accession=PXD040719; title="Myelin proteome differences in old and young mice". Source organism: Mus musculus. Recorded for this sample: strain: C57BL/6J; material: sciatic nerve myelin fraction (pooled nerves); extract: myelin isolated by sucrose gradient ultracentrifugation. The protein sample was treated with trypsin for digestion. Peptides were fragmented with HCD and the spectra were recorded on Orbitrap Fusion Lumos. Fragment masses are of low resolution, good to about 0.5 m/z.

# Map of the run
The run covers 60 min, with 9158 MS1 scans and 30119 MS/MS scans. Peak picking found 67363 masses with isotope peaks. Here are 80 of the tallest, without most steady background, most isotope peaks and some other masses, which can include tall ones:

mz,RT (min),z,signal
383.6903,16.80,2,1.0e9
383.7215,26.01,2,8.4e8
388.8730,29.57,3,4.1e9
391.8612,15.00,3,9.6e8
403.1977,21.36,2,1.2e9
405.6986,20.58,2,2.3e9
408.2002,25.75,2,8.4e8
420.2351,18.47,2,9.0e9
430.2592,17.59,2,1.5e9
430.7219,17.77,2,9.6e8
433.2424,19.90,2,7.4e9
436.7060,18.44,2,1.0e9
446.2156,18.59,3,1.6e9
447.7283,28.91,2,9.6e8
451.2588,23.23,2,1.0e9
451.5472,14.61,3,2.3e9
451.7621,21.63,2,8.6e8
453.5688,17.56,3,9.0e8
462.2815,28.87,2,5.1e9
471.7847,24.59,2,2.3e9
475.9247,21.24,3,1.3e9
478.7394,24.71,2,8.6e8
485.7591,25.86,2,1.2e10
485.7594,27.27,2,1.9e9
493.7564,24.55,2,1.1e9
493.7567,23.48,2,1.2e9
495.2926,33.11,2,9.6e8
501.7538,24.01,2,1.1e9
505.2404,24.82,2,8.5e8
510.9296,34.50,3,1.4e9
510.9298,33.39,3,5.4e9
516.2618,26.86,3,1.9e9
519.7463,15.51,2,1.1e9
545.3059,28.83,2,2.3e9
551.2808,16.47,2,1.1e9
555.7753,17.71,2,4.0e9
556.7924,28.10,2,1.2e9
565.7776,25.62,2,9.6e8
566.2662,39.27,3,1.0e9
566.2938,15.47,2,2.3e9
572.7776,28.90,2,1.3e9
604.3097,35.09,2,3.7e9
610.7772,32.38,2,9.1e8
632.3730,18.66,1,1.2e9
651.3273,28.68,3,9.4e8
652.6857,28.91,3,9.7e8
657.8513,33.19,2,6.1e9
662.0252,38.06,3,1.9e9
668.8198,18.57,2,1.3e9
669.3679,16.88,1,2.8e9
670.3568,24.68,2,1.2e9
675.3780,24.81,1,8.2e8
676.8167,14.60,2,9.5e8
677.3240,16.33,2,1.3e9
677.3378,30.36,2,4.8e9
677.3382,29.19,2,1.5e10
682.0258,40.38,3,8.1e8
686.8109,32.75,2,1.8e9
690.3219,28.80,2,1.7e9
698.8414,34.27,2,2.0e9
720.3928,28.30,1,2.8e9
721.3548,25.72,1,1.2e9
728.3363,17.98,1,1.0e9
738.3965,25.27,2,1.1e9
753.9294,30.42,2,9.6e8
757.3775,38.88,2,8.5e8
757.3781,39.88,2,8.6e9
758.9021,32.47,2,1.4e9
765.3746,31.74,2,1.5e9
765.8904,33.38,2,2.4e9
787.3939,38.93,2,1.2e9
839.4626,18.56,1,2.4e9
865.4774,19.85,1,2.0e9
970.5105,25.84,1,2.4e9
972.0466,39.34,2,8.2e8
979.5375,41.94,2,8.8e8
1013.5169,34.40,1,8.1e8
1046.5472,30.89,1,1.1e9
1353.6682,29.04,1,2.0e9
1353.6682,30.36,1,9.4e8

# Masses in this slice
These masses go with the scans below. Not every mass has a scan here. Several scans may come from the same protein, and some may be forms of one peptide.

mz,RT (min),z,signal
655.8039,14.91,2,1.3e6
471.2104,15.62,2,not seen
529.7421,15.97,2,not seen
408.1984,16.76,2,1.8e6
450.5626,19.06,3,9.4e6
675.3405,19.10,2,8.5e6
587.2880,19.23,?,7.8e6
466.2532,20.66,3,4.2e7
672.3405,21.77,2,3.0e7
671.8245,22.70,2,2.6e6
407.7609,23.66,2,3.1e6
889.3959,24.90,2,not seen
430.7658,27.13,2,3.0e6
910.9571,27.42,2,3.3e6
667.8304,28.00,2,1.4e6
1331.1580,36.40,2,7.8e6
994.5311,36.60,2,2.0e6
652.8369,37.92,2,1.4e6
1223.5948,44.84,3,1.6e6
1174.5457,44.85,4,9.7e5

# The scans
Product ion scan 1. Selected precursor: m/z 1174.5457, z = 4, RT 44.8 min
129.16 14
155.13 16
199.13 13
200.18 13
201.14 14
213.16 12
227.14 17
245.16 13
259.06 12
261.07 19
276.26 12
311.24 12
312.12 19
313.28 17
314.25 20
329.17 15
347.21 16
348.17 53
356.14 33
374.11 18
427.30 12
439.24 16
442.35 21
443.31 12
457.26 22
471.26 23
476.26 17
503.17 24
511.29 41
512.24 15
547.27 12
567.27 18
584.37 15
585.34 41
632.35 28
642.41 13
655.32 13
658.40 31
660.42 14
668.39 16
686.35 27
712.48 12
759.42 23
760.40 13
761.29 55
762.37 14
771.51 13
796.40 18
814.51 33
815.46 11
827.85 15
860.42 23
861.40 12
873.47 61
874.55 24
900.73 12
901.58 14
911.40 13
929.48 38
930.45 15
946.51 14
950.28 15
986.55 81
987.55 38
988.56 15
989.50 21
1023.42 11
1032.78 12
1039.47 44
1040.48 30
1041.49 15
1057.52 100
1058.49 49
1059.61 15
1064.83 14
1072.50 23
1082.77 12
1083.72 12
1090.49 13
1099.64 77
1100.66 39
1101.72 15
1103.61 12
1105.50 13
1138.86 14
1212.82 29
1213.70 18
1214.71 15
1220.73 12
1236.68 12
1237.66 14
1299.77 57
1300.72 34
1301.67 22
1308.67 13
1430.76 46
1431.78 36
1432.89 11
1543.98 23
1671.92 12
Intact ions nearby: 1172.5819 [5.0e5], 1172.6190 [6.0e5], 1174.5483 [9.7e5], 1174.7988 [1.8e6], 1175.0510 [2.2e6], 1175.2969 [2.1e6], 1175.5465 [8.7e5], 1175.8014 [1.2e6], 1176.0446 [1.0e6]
Peak identities: 1057.52 -> b9, 986.55 -> y8, 1099.64 -> y9, 873.47 -> y7, 1299.77 -> y11, 348.17 -> y3, 1058.49 -> b9+i, 1430.76 -> y12, 1039.47 -> b9-H2O, 511.29 -> y4, 585.34 -> b5, 1100.66 -> y9+i, 987.55 -> y8+i, 929.48 -> b8, 1431.78 -> y12+i, 1300.72 -> y11+i, 356.14 -> b3, 814.51 -> b7, 658.40 -> y5, 1040.48 -> b9-H2O+i, 1212.82 -> y10, 686.35 -> b6, 874.55 -> y7+i, 759.42 -> y6, 1543.98 -> y13, 457.26 -> b4, 796.40 -> b7-H2O, 1213.70 -> y10+i, 567.27 -> b5-H2O, 227.14 -> b2, 439.24 -> b4-H2O, 668.39 -> b6-H2O, 930.45 -> b8+i, 512.24 -> y4+i, 129.16 -> y1-H2O, 911.40 -> b8-H2O, 199.13 -> a2, 760.40 -> y6+i, 1671.92 -> y14, 815.46 -> b7+i
Proposed peptide: PEETQTQDQPM(+15.99)EEEEVETFAFQAEIAQLMSLIINTFYSNK
Assignment confidence: probable, 95%
Next best: PEETQTQDQPMEEEEVETFAFQAEIAQLM(+15.99)SLIINTFYSNK - unlikely, 5%
The fragments leave the site open.
Source protein: Heat shock protein HSP 90-alpha (Hsp90aa1, P07901)

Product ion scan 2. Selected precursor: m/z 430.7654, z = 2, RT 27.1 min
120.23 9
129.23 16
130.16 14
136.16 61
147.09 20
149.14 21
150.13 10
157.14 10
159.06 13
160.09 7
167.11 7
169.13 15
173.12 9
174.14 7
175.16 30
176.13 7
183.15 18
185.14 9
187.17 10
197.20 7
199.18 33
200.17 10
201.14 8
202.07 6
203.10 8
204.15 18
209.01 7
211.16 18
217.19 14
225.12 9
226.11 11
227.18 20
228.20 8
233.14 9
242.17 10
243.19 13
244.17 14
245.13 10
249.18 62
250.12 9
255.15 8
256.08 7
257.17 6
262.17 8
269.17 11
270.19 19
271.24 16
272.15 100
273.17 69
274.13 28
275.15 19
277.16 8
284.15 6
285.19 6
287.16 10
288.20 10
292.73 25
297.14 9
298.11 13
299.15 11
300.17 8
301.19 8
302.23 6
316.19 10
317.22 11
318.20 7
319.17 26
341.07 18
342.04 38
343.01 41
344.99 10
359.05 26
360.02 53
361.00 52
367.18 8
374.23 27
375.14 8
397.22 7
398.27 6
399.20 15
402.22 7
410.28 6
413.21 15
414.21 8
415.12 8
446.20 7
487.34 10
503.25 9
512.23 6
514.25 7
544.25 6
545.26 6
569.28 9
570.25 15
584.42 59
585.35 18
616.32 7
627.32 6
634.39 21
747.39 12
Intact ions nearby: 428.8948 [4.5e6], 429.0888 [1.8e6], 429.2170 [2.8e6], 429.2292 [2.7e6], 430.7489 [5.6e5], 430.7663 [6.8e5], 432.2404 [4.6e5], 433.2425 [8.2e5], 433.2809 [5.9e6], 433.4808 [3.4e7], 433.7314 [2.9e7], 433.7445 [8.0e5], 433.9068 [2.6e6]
Peak identities: 249.18 -> a2, 584.42 -> y6, 374.23 -> b3 or y4, 147.09 -> y1, 275.15 -> y3, 585.35 -> y6+i, 487.34 -> y5, 277.16 -> b2
Proposed peptide: YIPIVGAK
Assignment confidence: unlikely, 30%
Next best: EPFIKVK - unlikely, 10%
Another sequence also explains some of the peaks.

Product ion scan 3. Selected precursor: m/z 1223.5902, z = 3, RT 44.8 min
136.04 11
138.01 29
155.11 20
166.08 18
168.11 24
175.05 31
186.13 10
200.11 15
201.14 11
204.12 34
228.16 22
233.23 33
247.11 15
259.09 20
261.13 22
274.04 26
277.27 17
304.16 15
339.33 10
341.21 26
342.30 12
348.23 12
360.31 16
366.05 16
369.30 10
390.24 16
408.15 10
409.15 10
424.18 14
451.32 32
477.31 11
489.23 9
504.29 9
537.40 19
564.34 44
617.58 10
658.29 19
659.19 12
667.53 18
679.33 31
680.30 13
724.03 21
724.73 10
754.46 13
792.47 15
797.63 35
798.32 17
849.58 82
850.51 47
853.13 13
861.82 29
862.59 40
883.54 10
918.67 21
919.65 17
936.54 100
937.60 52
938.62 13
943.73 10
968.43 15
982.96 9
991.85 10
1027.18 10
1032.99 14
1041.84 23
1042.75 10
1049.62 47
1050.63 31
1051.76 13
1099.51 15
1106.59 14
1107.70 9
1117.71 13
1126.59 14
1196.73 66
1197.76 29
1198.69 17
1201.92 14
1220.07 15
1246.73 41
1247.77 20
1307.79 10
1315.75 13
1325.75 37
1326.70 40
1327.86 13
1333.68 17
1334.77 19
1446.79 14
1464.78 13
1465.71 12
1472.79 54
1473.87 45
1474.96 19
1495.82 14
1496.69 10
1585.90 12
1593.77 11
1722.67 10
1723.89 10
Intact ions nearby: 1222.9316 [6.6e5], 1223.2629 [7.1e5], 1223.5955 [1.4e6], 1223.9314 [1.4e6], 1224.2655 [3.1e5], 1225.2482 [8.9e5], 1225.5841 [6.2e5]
Peak identities: 936.54 -> y8, 849.58 -> y7, 1196.73 -> y10, 1472.79 -> y12, 937.60 -> y8+i, 850.51 -> y7+i, 1049.62 -> y9, 1473.87 -> y12+i, 564.34 -> y4, 1246.73 -> b10, 1325.75 -> y11, 797.63 -> b13^2, 451.32 -> y3, 679.33 -> y5, 175.05 -> y1, 1050.63 -> y9+i, 1197.76 -> y10+i, 341.21 -> b3, 1041.84 -> b17^2, 228.16 -> b2, 918.67 -> b15^2, 1247.77 -> b10+i, 667.53 -> b11^2, 1333.68 -> b11, 304.16 -> y2, 792.47 -> y6, 200.11 -> a2, 1446.79 -> b12-H2O, 1117.71 -> b9, 1315.75 -> b11-H2O, 754.46 -> b6, 1464.78 -> b12, 680.30 -> y5+i, 1585.90 -> y13, 1465.71 -> b12+i, 1593.77 -> b13, 136.04 -> Y immonium, 883.54 -> b7, 1722.67 -> b14, 504.29 -> b4
Proposed peptide: NILYLHESFESMEELVM(+15.99)IFEFISGLDIFER via the M+2 peak
Assignment confidence: probable, 90%
Next best: none in contention
Source protein: Titin (Ttn, A2ASS6)

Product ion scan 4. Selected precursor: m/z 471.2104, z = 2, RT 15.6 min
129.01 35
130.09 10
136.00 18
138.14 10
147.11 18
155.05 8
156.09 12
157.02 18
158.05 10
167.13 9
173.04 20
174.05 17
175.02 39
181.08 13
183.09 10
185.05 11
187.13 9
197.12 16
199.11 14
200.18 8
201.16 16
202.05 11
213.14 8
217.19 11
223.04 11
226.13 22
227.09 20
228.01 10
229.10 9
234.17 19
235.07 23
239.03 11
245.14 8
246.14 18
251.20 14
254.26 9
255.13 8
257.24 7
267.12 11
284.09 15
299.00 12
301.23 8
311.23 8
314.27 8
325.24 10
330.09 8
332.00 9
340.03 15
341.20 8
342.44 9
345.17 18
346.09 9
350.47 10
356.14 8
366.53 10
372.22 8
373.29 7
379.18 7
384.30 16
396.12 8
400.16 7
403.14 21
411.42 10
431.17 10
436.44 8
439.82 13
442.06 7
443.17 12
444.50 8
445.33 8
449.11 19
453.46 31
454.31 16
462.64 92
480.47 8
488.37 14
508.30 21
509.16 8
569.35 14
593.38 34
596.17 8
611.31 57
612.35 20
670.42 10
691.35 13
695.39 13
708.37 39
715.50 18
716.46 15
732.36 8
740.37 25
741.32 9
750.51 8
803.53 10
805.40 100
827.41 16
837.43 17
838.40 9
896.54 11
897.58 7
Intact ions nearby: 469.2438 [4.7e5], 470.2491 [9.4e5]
Peak identities: 462.64 -> precursor-H2O^2, 611.31 -> y5, 175.02 -> y1, 740.37 -> y6, 508.30 -> y4, 612.35 -> y5+i, 345.17 -> y3, 136.00 -> Y immonium, 246.14 -> y2, 827.41 -> y7, 185.05 -> b2-NH3, 202.05 -> b2, 741.32 -> y6+i, 509.16 -> y4+i
Proposed peptide: NSECYVAR
Assignment confidence: confident, 99%
Next best: none in contention
Source protein: Titin (Ttn, A2ASS6)

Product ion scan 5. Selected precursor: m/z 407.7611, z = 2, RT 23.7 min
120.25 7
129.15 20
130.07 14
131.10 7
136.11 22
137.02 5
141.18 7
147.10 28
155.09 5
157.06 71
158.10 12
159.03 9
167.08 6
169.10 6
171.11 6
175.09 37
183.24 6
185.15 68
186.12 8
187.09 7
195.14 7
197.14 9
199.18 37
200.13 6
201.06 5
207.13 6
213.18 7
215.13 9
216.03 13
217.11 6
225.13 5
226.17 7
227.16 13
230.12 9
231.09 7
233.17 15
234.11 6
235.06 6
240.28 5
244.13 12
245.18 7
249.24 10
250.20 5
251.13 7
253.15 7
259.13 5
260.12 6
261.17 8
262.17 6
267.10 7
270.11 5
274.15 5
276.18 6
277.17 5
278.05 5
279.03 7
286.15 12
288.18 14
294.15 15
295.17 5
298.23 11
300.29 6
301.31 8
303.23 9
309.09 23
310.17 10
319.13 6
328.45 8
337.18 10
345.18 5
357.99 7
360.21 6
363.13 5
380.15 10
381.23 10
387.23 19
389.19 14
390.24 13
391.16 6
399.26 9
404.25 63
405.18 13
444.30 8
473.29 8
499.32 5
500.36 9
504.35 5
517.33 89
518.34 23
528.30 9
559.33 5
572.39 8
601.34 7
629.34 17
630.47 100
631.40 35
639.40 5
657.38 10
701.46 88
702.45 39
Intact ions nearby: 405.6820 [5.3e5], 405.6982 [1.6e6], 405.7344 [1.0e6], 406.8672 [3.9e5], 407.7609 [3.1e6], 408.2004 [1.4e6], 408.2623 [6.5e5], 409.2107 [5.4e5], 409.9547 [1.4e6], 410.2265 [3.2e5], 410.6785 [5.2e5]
Peak identities: 630.47 -> y5, 517.33 -> y4, 701.46 -> y6, 157.06 -> a2 or y1-H2O, 185.15 -> b2, 404.25 -> y3, 702.45 -> y6+i, 175.09 -> y1, 631.40 -> y5+i, 518.34 -> y4+i, 387.23 -> y3-NH3, 405.18 -> y3+i, 286.15 -> y2-NH3, 298.23 -> b3, 303.23 -> y2, 167.08 -> b2-H2O, 499.32 -> y4-H2O
Proposed peptide: IAIITQR
Assignment confidence: confident, 99%
Next best: none in contention
Source protein: Titin (Ttn, A2ASS6)

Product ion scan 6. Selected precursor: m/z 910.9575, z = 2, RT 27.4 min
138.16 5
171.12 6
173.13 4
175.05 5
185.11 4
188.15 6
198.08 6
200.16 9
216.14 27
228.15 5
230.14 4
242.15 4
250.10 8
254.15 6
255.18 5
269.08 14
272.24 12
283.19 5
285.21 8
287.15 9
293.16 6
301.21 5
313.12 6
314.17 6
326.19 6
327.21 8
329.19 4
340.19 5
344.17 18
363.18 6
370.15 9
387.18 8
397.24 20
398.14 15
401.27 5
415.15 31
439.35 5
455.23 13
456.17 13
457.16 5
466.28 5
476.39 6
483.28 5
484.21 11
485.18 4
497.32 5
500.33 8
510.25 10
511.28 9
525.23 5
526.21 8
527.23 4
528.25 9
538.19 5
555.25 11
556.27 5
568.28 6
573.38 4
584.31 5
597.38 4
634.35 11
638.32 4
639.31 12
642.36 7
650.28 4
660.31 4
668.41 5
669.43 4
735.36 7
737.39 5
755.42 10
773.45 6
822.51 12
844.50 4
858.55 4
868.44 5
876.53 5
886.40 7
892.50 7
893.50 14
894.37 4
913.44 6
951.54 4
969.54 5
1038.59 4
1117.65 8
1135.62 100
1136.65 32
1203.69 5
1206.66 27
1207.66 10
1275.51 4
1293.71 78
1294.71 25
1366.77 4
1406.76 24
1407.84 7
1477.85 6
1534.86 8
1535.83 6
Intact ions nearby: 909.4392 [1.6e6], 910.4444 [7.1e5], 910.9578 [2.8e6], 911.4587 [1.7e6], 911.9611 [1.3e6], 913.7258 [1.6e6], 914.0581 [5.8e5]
Peak identities: 1135.62 -> y11, 1293.71 -> y13, 1136.65 -> y11+i, 415.15 -> b5, 216.14 -> b2, 1206.66 -> y12, 1294.71 -> y13+i, 1406.76 -> y14, 397.24 -> b5-H2O, 344.17 -> b4, 269.08 -> b3-H2O, 822.51 -> y8, 634.35 -> y6, 755.42 -> a9, 1207.66 -> y12+i, 510.25 -> b6-H2O, 528.25 -> b6, 287.15 -> b3, 327.21 -> b4-NH3, 1534.86 -> y16, 1117.65 -> y11-H2O, 500.33 -> a6, 387.18 -> a5, 250.10 -> y2, 1407.84 -> y14+i, 735.36 -> y7, 326.19 -> b4-H2O, 188.15 -> a2, 1477.85 -> y15, 1535.83 -> y16+i, 198.08 -> b2-H2O, 568.28 -> y11^2, 363.18 -> y3, 668.41 -> b8-H2O, 597.38 -> b7-H2O, 951.54 -> y9, 1038.59 -> y10
Proposed peptide: NTAGAISAPSESTGTIICK
Assignment confidence: confident, 99%
Next best: none in contention
Source protein: Titin (Ttn, A2ASS6)

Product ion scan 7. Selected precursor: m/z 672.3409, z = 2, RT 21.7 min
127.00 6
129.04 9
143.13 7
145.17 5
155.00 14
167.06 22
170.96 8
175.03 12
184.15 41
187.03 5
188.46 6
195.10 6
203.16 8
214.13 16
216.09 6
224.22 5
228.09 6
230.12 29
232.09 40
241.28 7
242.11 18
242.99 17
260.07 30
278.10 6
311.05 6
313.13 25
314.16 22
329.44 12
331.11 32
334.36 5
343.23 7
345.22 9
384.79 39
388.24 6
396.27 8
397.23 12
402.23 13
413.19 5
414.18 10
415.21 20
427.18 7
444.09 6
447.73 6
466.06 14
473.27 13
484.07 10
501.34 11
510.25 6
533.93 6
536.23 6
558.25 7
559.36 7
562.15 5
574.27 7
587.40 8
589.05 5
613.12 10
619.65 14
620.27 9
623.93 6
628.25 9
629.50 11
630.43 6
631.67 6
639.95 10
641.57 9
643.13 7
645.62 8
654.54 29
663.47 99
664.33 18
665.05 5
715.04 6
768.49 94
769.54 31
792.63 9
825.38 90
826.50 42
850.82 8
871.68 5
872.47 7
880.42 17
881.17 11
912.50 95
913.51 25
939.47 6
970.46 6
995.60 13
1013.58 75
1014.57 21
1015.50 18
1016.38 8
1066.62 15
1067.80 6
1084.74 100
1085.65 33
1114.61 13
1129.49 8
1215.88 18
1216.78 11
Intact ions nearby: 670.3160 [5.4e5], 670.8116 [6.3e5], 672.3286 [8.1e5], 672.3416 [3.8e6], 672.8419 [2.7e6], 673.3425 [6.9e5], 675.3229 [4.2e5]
Peak identities: 1084.74 -> y12, 663.47 -> precursor-H2O^2, 912.50 -> y10, 768.49 -> y8, 825.38 -> y9, 1013.58 -> y11, 826.50 -> y9+i, 232.09 -> a2, 384.79 -> y8^2, 1085.65 -> y12+i, 331.11 -> b3, 769.54 -> y8+i, 260.07 -> b2, 313.13 -> b3-H2O, 913.51 -> y10+i, 1014.57 -> y11+i, 415.21 -> b4-NH3, 1215.88 -> y13, 242.11 -> b2-H2O, 1066.62 -> y12-H2O, 473.27 -> y5, 402.23 -> y4, 995.60 -> y11-H2O, 175.03 -> y1, 501.34 -> b5-H2O, 1216.78 -> y13+i, 414.18 -> b4-H2O, 345.22 -> y3, 559.36 -> b6-NH3, 558.25 -> b6-H2O, 574.27 -> y6, 1067.80 -> y12-H2O+i
Proposed peptide: QMATSGPPTAGGLR
Assignment confidence: confident, 98%
Next best: none in contention
Source protein: Small VCP/p97-interacting protein (Svip, Q3UZP4)

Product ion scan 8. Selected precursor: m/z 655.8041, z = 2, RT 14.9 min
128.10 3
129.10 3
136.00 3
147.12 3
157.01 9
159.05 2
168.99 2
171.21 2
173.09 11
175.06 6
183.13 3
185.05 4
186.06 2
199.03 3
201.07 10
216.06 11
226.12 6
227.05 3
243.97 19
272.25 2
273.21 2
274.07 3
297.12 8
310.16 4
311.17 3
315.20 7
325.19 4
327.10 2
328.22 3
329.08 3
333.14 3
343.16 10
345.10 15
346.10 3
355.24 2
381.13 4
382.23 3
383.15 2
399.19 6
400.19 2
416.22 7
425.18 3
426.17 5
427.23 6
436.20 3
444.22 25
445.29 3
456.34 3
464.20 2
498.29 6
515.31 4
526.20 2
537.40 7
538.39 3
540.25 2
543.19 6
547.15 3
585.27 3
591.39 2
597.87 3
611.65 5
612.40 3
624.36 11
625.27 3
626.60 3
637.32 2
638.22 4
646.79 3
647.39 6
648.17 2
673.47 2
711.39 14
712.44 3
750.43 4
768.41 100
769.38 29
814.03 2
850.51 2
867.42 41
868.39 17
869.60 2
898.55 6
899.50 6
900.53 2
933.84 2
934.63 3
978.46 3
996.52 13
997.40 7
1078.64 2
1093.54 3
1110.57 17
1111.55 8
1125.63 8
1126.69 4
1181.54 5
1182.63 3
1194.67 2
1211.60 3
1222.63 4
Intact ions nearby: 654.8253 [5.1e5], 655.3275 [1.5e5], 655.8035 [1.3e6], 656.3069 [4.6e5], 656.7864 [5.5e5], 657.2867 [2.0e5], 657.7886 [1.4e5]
Peak identities: 768.41 -> y8, 867.42 -> y9, 769.38 -> y8+i, 444.22 -> b4, 1110.57 -> y11, 868.39 -> y9+i, 711.39 -> y7, 996.52 -> y10, 173.09 -> a2, 624.36 -> y6, 201.07 -> b2, 297.12 -> b3-H2O, 1111.55 -> y11+i, 537.40 -> y5, 997.40 -> y10+i, 416.22 -> a4, 427.23 -> b4-NH3, 426.17 -> b4-H2O, 750.43 -> y8-H2O, 515.31 -> a5, 1211.60 -> y12, 436.20 -> y4, 183.13 -> b2-H2O, 712.44 -> y7+i, 538.39 -> y5+i, 625.27 -> y6+i, 445.29 -> b4+i, 1093.54 -> y11-NH3, 850.51 -> y9-NH3
Proposed peptide: VTNEVGSSTCSAR
Assignment confidence: confident, 99%
Next best: none in contention
Source protein: Titin (Ttn, A2ASS6)

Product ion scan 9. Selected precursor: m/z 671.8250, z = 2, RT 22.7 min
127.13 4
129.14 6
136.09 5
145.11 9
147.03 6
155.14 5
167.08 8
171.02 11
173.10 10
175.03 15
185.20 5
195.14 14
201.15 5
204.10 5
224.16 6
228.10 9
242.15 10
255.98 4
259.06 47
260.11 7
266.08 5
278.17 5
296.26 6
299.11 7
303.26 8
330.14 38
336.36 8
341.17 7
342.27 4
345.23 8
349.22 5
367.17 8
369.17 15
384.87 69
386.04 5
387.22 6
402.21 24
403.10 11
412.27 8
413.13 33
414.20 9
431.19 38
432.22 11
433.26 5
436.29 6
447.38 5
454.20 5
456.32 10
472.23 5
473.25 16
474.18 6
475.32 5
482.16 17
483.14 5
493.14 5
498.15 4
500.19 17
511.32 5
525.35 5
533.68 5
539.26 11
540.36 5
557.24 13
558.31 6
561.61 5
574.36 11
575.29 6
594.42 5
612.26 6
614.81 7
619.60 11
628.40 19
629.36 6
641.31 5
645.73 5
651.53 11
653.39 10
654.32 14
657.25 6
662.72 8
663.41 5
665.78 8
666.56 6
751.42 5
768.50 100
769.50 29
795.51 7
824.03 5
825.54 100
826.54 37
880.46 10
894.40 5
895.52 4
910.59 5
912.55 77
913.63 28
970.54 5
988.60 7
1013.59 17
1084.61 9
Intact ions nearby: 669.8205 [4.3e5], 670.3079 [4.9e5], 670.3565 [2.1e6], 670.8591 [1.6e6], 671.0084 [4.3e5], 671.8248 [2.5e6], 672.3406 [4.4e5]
Compared with scan 7, this peptide measures about 1.03 Da lighter. The peaks in common include scan 7's y5, y6, y8, y8^2, y9, y10, y11 and y12.
Peak identities: 825.54 -> y9, 768.50 -> y8, 912.55 -> y10, 384.87 -> y8^2, 259.06 -> b2, 330.14 -> b3, 431.19 -> b4, 826.54 -> y9+i, 413.13 -> b4-H2O, 769.50 -> y8+i, 913.63 -> y10+i, 402.21 -> y4, 500.19 -> b5-H2O, 1013.59 -> y11, 473.25 -> y5, 175.03 -> y1, 654.32 -> b7-H2O, 557.24 -> b6-H2O, 574.36 -> y6, 432.22 -> b4+i, 653.39 -> y7-H2O, 456.32 -> y5-NH3, 242.15 -> b2-NH3, 1084.61 -> y12, 662.72 -> precursor-H2O^2, 345.23 -> y3, 474.18 -> y5+i, 575.29 -> b6
Proposed peptide: (-17.03)-QM(+15.99)ATSGPPTAGGLR
Assignment confidence: confident, 99%
Next best: none in contention
Source protein: Small VCP/p97-interacting protein (Svip, Q3UZP4)

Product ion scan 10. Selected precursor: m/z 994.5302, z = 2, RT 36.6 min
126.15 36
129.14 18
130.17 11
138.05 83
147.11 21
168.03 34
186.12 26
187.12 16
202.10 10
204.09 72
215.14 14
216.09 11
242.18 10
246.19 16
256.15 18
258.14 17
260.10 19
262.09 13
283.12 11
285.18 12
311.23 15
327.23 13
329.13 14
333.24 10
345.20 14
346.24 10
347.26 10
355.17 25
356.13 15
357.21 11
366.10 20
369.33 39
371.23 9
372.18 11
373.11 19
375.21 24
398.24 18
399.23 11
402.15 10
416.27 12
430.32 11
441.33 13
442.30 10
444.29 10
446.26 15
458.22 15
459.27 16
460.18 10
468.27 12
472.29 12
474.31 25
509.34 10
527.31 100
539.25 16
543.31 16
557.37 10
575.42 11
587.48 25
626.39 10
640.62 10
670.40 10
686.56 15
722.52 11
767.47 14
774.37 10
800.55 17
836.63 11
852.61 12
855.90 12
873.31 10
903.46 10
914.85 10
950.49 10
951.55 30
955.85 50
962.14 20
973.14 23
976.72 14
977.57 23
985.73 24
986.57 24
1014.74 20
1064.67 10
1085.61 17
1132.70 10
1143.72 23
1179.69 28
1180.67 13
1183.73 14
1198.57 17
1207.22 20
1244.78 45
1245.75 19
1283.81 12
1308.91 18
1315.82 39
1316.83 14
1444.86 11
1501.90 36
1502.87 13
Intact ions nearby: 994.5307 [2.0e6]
Peak identities: 527.31 -> b6-NH3, 1244.78 -> y11, 1315.82 -> y12, 1501.90 -> y14, 474.31 -> y4, 587.48 -> y5, 375.21 -> y3, 985.73 -> precursor-H2O^2, 1143.72 -> y10, 147.11 -> y1, 1014.74 -> y9, 1245.75 -> y11+i, 129.14 -> y1-H2O, 398.24 -> b4-H2O, 800.55 -> y7, 459.27 -> a5, 686.56 -> y6, 311.23 -> b3-H2O, 329.13 -> b3, 215.14 -> b2, 1316.83 -> y12+i, 1502.87 -> y14+i, 262.09 -> y2, 416.27 -> b4, 1444.86 -> y13
Proposed peptide: LTNSAGEATETLNVIVLDK
Assignment confidence: confident, 99%
Next best: none in contention
Source protein: Titin (Ttn, A2ASS6)

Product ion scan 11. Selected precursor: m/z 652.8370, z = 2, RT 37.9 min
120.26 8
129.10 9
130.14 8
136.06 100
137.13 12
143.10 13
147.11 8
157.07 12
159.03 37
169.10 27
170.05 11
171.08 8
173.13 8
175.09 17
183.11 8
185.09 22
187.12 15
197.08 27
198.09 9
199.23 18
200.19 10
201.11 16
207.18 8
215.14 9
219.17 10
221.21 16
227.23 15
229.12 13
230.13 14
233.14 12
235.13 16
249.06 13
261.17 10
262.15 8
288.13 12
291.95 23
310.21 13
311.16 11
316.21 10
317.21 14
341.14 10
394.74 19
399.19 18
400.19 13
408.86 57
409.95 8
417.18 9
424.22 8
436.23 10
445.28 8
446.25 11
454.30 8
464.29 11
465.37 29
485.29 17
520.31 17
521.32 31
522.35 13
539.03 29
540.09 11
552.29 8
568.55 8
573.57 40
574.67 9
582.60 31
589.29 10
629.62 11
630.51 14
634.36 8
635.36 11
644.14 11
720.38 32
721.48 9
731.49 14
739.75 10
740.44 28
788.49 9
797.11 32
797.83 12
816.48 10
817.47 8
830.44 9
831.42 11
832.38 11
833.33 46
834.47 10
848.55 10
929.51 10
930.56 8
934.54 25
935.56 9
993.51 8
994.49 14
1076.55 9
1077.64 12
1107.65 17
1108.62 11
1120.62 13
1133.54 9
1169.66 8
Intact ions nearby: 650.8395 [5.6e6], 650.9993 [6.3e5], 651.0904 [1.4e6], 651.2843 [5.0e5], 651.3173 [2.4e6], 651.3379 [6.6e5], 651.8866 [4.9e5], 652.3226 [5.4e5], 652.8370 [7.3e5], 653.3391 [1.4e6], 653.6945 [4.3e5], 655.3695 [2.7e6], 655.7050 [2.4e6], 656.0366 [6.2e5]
Peak identities: 833.33 -> y7, 159.03 -> W immonium, 720.38 -> y6, 934.54 -> y8, 185.09 -> b2, 399.19 -> y3-H2O, 175.09 -> y1, 1120.62 -> y9, 157.07 -> a2 or y1-H2O, 288.13 -> y2, 644.14 -> precursor-H2O^2, 834.47 -> y7+i, 417.18 -> y3, 721.48 -> y6+i, 935.56 -> y8+i, 454.30 -> b4-H2O
Proposed peptide: LAWTICEAELR
Assignment confidence: confident, 99%
Next best: none in contention
Source protein: Titin (Ttn, A2ASS6)

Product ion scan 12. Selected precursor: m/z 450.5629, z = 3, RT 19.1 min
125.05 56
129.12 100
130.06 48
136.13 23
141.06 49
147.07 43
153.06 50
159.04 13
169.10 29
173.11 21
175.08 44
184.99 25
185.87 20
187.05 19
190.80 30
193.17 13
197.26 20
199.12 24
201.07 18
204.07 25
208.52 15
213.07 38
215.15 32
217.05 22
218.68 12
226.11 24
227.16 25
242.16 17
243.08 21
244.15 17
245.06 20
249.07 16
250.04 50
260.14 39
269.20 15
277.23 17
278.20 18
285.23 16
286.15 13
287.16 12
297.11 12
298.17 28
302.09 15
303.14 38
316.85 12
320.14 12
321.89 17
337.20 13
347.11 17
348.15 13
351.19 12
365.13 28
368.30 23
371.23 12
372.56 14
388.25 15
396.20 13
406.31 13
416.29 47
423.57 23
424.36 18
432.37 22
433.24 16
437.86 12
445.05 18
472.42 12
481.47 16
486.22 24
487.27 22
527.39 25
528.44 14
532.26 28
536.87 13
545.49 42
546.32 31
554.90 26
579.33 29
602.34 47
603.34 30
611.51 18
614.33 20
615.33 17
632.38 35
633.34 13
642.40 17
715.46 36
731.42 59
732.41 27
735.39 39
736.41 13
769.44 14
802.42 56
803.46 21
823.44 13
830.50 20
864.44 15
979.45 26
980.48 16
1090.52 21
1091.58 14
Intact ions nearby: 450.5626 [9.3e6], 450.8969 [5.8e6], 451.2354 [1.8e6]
Peak identities: 416.29 -> y3, 175.08 -> y1, 545.49 -> y4, 735.39 -> y6, 303.14 -> y2, 632.38 -> y5, 554.90 -> y9^2, 979.45 -> y8, 486.22 -> b4, 368.30 -> y6^2, 611.51 -> y10^2, 242.16 -> b2, 285.23 -> y2-H2O, 980.48 -> y8+i, 864.44 -> y7, 633.34 -> y5+i, 736.41 -> y6+i, 316.85 -> y5^2, 371.23 -> b3
Proposed peptide: KLEDECSELKR
Assignment confidence: confident, 99%
Next best: none in contention
Source protein: Myosin-7 (Myh7, Q91Z83)

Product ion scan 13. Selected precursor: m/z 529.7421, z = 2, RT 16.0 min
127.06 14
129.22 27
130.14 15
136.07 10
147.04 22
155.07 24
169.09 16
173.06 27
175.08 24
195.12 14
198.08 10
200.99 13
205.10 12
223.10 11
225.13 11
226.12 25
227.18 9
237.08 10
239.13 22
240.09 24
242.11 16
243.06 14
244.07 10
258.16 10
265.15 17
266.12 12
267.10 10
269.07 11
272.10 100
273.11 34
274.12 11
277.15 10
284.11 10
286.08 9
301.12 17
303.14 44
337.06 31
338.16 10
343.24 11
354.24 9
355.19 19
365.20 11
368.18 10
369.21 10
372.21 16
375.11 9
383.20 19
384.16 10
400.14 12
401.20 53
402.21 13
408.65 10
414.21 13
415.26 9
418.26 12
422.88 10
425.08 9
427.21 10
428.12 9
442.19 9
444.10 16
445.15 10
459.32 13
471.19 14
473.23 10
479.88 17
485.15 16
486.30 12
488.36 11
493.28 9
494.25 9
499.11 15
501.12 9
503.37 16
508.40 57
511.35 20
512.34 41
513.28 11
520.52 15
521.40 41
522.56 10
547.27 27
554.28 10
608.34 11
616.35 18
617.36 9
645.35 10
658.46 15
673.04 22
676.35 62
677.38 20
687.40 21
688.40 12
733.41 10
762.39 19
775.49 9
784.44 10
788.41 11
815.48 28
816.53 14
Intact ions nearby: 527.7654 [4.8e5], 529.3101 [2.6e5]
Peak identities: 676.35 -> y5, 401.20 -> y3-NH3, 303.14 -> y2, 512.34 -> b5, 547.27 -> y4, 175.08 -> y1, 155.07 -> a2, 677.38 -> y5+i, 383.20 -> b4, 402.21 -> y3-NH3+i, 418.26 -> y3, 365.20 -> b4-H2O, 513.28 -> b5+i, 284.11 -> b3, 494.25 -> b5-H2O, 775.49 -> y6
Proposed peptide: (-17.03)-QATVEEDQR
Assignment confidence: likely, 75%
Next best: none in contention
Source protein: Titin (Ttn, A2ASS6), if the peptide is right

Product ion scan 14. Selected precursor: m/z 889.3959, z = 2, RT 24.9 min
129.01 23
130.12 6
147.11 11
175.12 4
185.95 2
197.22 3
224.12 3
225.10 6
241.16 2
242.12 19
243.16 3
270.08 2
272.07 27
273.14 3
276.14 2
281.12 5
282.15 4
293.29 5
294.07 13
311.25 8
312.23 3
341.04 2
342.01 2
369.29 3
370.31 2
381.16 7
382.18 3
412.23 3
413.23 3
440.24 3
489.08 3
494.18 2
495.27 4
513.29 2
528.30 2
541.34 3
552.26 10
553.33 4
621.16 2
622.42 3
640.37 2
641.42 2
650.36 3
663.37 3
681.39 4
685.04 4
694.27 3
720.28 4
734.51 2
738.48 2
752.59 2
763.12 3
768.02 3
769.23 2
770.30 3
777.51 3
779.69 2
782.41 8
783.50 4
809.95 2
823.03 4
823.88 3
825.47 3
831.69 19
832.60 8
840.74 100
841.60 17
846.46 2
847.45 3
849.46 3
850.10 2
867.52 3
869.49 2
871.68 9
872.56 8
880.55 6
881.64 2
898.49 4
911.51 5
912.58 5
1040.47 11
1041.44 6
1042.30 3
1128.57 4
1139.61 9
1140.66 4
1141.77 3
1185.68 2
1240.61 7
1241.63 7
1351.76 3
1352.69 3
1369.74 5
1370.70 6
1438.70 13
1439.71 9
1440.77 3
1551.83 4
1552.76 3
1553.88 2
Peak identities: 840.74 -> precursor-H3PO4^2, 129.01 -> y1-H2O, 242.12 -> b2, 294.07 -> y2, 1438.70 -> y13-H3PO4, 147.11 -> y1, 1040.47 -> y9, 552.26 -> y5, 1439.71 -> y13-H3PO4+i, 1139.61 -> y10, 782.41 -> y7, 311.25 -> b3-H3PO4, 1240.61 -> y11, 1241.63 -> y11+i, 1041.44 -> y9+i, 225.10 -> b2-NH3, 1128.57 -> b10-H3PO4, 783.50 -> y7+i, 898.49 -> b8-H3PO4, 1140.66 -> y10+i, 681.39 -> y6, 495.27 -> y4, 553.33 -> y5+i, 1551.83 -> y14-H3PO4, 849.46 -> b7-H2O, 224.12 -> b2-H2O, 440.24 -> b4-H3PO4, 663.37 -> y6-H2O, 1552.76 -> y14-H3PO4+i, 541.34 -> b5-H3PO4, 867.52 -> b7, 738.48 -> b6, 640.37 -> b6-H3PO4, 276.14 -> y2-H2O, 1185.68 -> b11-H3PO4
Proposed peptide: KLS(+79.97)ETVEETEGNSFK
Assignment confidence: probable, 95%
Next best: none in contention
Source protein: Titin (Ttn, A2ASS6)

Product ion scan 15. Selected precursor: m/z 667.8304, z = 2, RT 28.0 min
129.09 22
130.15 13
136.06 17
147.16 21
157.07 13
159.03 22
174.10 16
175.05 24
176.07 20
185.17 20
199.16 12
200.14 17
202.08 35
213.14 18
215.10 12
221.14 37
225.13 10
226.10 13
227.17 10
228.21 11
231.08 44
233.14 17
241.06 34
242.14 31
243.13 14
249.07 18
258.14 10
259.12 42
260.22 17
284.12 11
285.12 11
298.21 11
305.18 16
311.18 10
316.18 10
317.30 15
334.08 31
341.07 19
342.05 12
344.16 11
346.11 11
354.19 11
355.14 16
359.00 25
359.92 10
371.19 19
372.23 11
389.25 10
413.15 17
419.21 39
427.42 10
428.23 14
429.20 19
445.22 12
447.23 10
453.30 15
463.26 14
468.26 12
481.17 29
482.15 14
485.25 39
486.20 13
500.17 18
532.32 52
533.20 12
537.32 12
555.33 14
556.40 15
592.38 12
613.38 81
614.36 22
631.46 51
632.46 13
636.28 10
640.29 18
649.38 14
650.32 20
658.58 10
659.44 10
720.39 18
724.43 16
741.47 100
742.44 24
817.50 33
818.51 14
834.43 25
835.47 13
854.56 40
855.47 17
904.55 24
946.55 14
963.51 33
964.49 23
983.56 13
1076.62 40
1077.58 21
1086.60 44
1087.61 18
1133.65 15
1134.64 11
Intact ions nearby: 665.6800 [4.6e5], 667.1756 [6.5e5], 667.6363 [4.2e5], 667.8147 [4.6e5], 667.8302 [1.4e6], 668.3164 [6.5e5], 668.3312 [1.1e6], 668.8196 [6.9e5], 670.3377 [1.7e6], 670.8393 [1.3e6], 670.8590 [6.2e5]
Peak identities: 741.47 -> y7, 613.38 -> y6, 231.08 -> b2-H2O, 1086.60 -> y10, 854.56 -> y8, 485.25 -> y4, 221.14 -> a2, 334.08 -> b3-H2O, 481.17 -> b4, 742.44 -> y7+i, 175.05 -> y1, 614.36 -> y6+i, 1087.61 -> y10+i, 249.07 -> b2, 855.47 -> y8+i, 724.43 -> y7-NH3, 556.40 -> y5, 463.26 -> b4-H2O, 983.56 -> y9, 486.20 -> y4+i, 468.26 -> y4-NH3
Proposed peptide: FTCEIQGAPNVR
Assignment confidence: confident, 99%
Next best: none in contention
Source protein: Titin (Ttn, A2ASS6)

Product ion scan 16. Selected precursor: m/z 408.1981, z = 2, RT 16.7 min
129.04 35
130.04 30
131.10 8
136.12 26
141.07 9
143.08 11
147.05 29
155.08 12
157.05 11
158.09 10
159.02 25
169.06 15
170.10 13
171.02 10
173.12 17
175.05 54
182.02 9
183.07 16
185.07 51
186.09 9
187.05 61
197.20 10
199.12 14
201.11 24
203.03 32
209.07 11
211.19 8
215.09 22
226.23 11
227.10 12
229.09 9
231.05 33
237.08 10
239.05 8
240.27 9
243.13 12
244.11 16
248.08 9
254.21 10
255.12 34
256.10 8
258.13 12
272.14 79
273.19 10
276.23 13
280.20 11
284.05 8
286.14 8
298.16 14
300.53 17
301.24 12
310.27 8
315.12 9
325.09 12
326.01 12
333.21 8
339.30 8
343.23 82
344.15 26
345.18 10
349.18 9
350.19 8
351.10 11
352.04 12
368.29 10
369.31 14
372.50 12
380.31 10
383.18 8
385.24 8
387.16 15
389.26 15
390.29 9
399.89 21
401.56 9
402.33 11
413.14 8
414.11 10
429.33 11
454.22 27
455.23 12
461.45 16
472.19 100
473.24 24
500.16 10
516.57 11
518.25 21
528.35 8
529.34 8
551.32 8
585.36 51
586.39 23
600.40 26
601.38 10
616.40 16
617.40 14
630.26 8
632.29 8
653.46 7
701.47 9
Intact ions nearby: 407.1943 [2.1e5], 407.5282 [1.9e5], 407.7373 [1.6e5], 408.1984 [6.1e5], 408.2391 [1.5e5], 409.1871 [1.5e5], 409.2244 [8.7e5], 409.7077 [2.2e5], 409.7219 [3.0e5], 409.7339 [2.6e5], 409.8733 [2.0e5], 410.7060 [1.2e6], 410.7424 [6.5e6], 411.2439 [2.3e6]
Peak identities: 472.19 -> y4, 343.23 -> y3, 272.14 -> y2, 175.05 -> y1, 585.36 -> y5, 255.12 -> y2-NH3, 231.05 -> b2, 203.03 -> a2, 344.15 -> b3, 586.39 -> y5+i
Proposed peptide: DDLEAPR
Assignment confidence: confident, 99%
Next best: none in contention
Source protein: Titin (Ttn, A2ASS6)

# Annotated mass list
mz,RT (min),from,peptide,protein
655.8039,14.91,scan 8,VTNEVGSSTCSAR,Ttn
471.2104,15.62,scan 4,NSECYVAR,Ttn
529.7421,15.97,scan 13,(-17.03)-QATVEEDQR (uncertain),"Ttn, if the peptide is right"
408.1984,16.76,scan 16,DDLEAPR,Ttn
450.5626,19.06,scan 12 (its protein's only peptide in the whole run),KLEDECSELKR,Myh7 (rests on one peptide)
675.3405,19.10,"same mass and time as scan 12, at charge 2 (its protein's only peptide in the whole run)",KLEDECSELKR,Myh7 (rests on one peptide)
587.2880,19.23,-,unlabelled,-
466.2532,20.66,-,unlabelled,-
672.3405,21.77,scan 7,QMATSGPPTAGGLR,Svip
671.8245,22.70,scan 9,(-17.03)-QM(+15.99)ATSGPPTAGGLR,Svip
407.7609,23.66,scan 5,IAIITQR,Ttn
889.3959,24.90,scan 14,KLS(+79.97)ETVEETEGNSFK,Ttn
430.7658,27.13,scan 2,YIPIVGAK (only a guess),-
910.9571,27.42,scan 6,NTAGAISAPSESTGTIICK,Ttn
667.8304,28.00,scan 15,FTCEIQGAPNVR,Ttn
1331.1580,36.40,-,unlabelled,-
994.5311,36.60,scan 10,LTNSAGEATETLNVIVLDK,Ttn
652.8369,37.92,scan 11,LAWTICEAELR,Ttn
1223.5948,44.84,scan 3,NILYLHESFESMEELVM(+15.99)IFEFISGLDIFER via the M+2 peak,Ttn
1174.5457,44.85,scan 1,PEETQTQDQPM(+15.99)EEEEVETFAFQAEIAQLMSLIINTFYSNK (site uncertain),Hsp90aa1

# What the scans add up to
- Scans 3, 4, 5, 6, 8, 10, 11, 14, 15 and 16: 10 peptides of Titin (Ttn, A2ASS6). These scans cover residues 4363-4374, 5355-5367, 9142-9156, 10272-10278, 22141-22159, 23243-23249, 24011-24029, 25300-25307, 27717-27727 and 33095-33124 of its 35213 residues. Scan 13 may belong here too.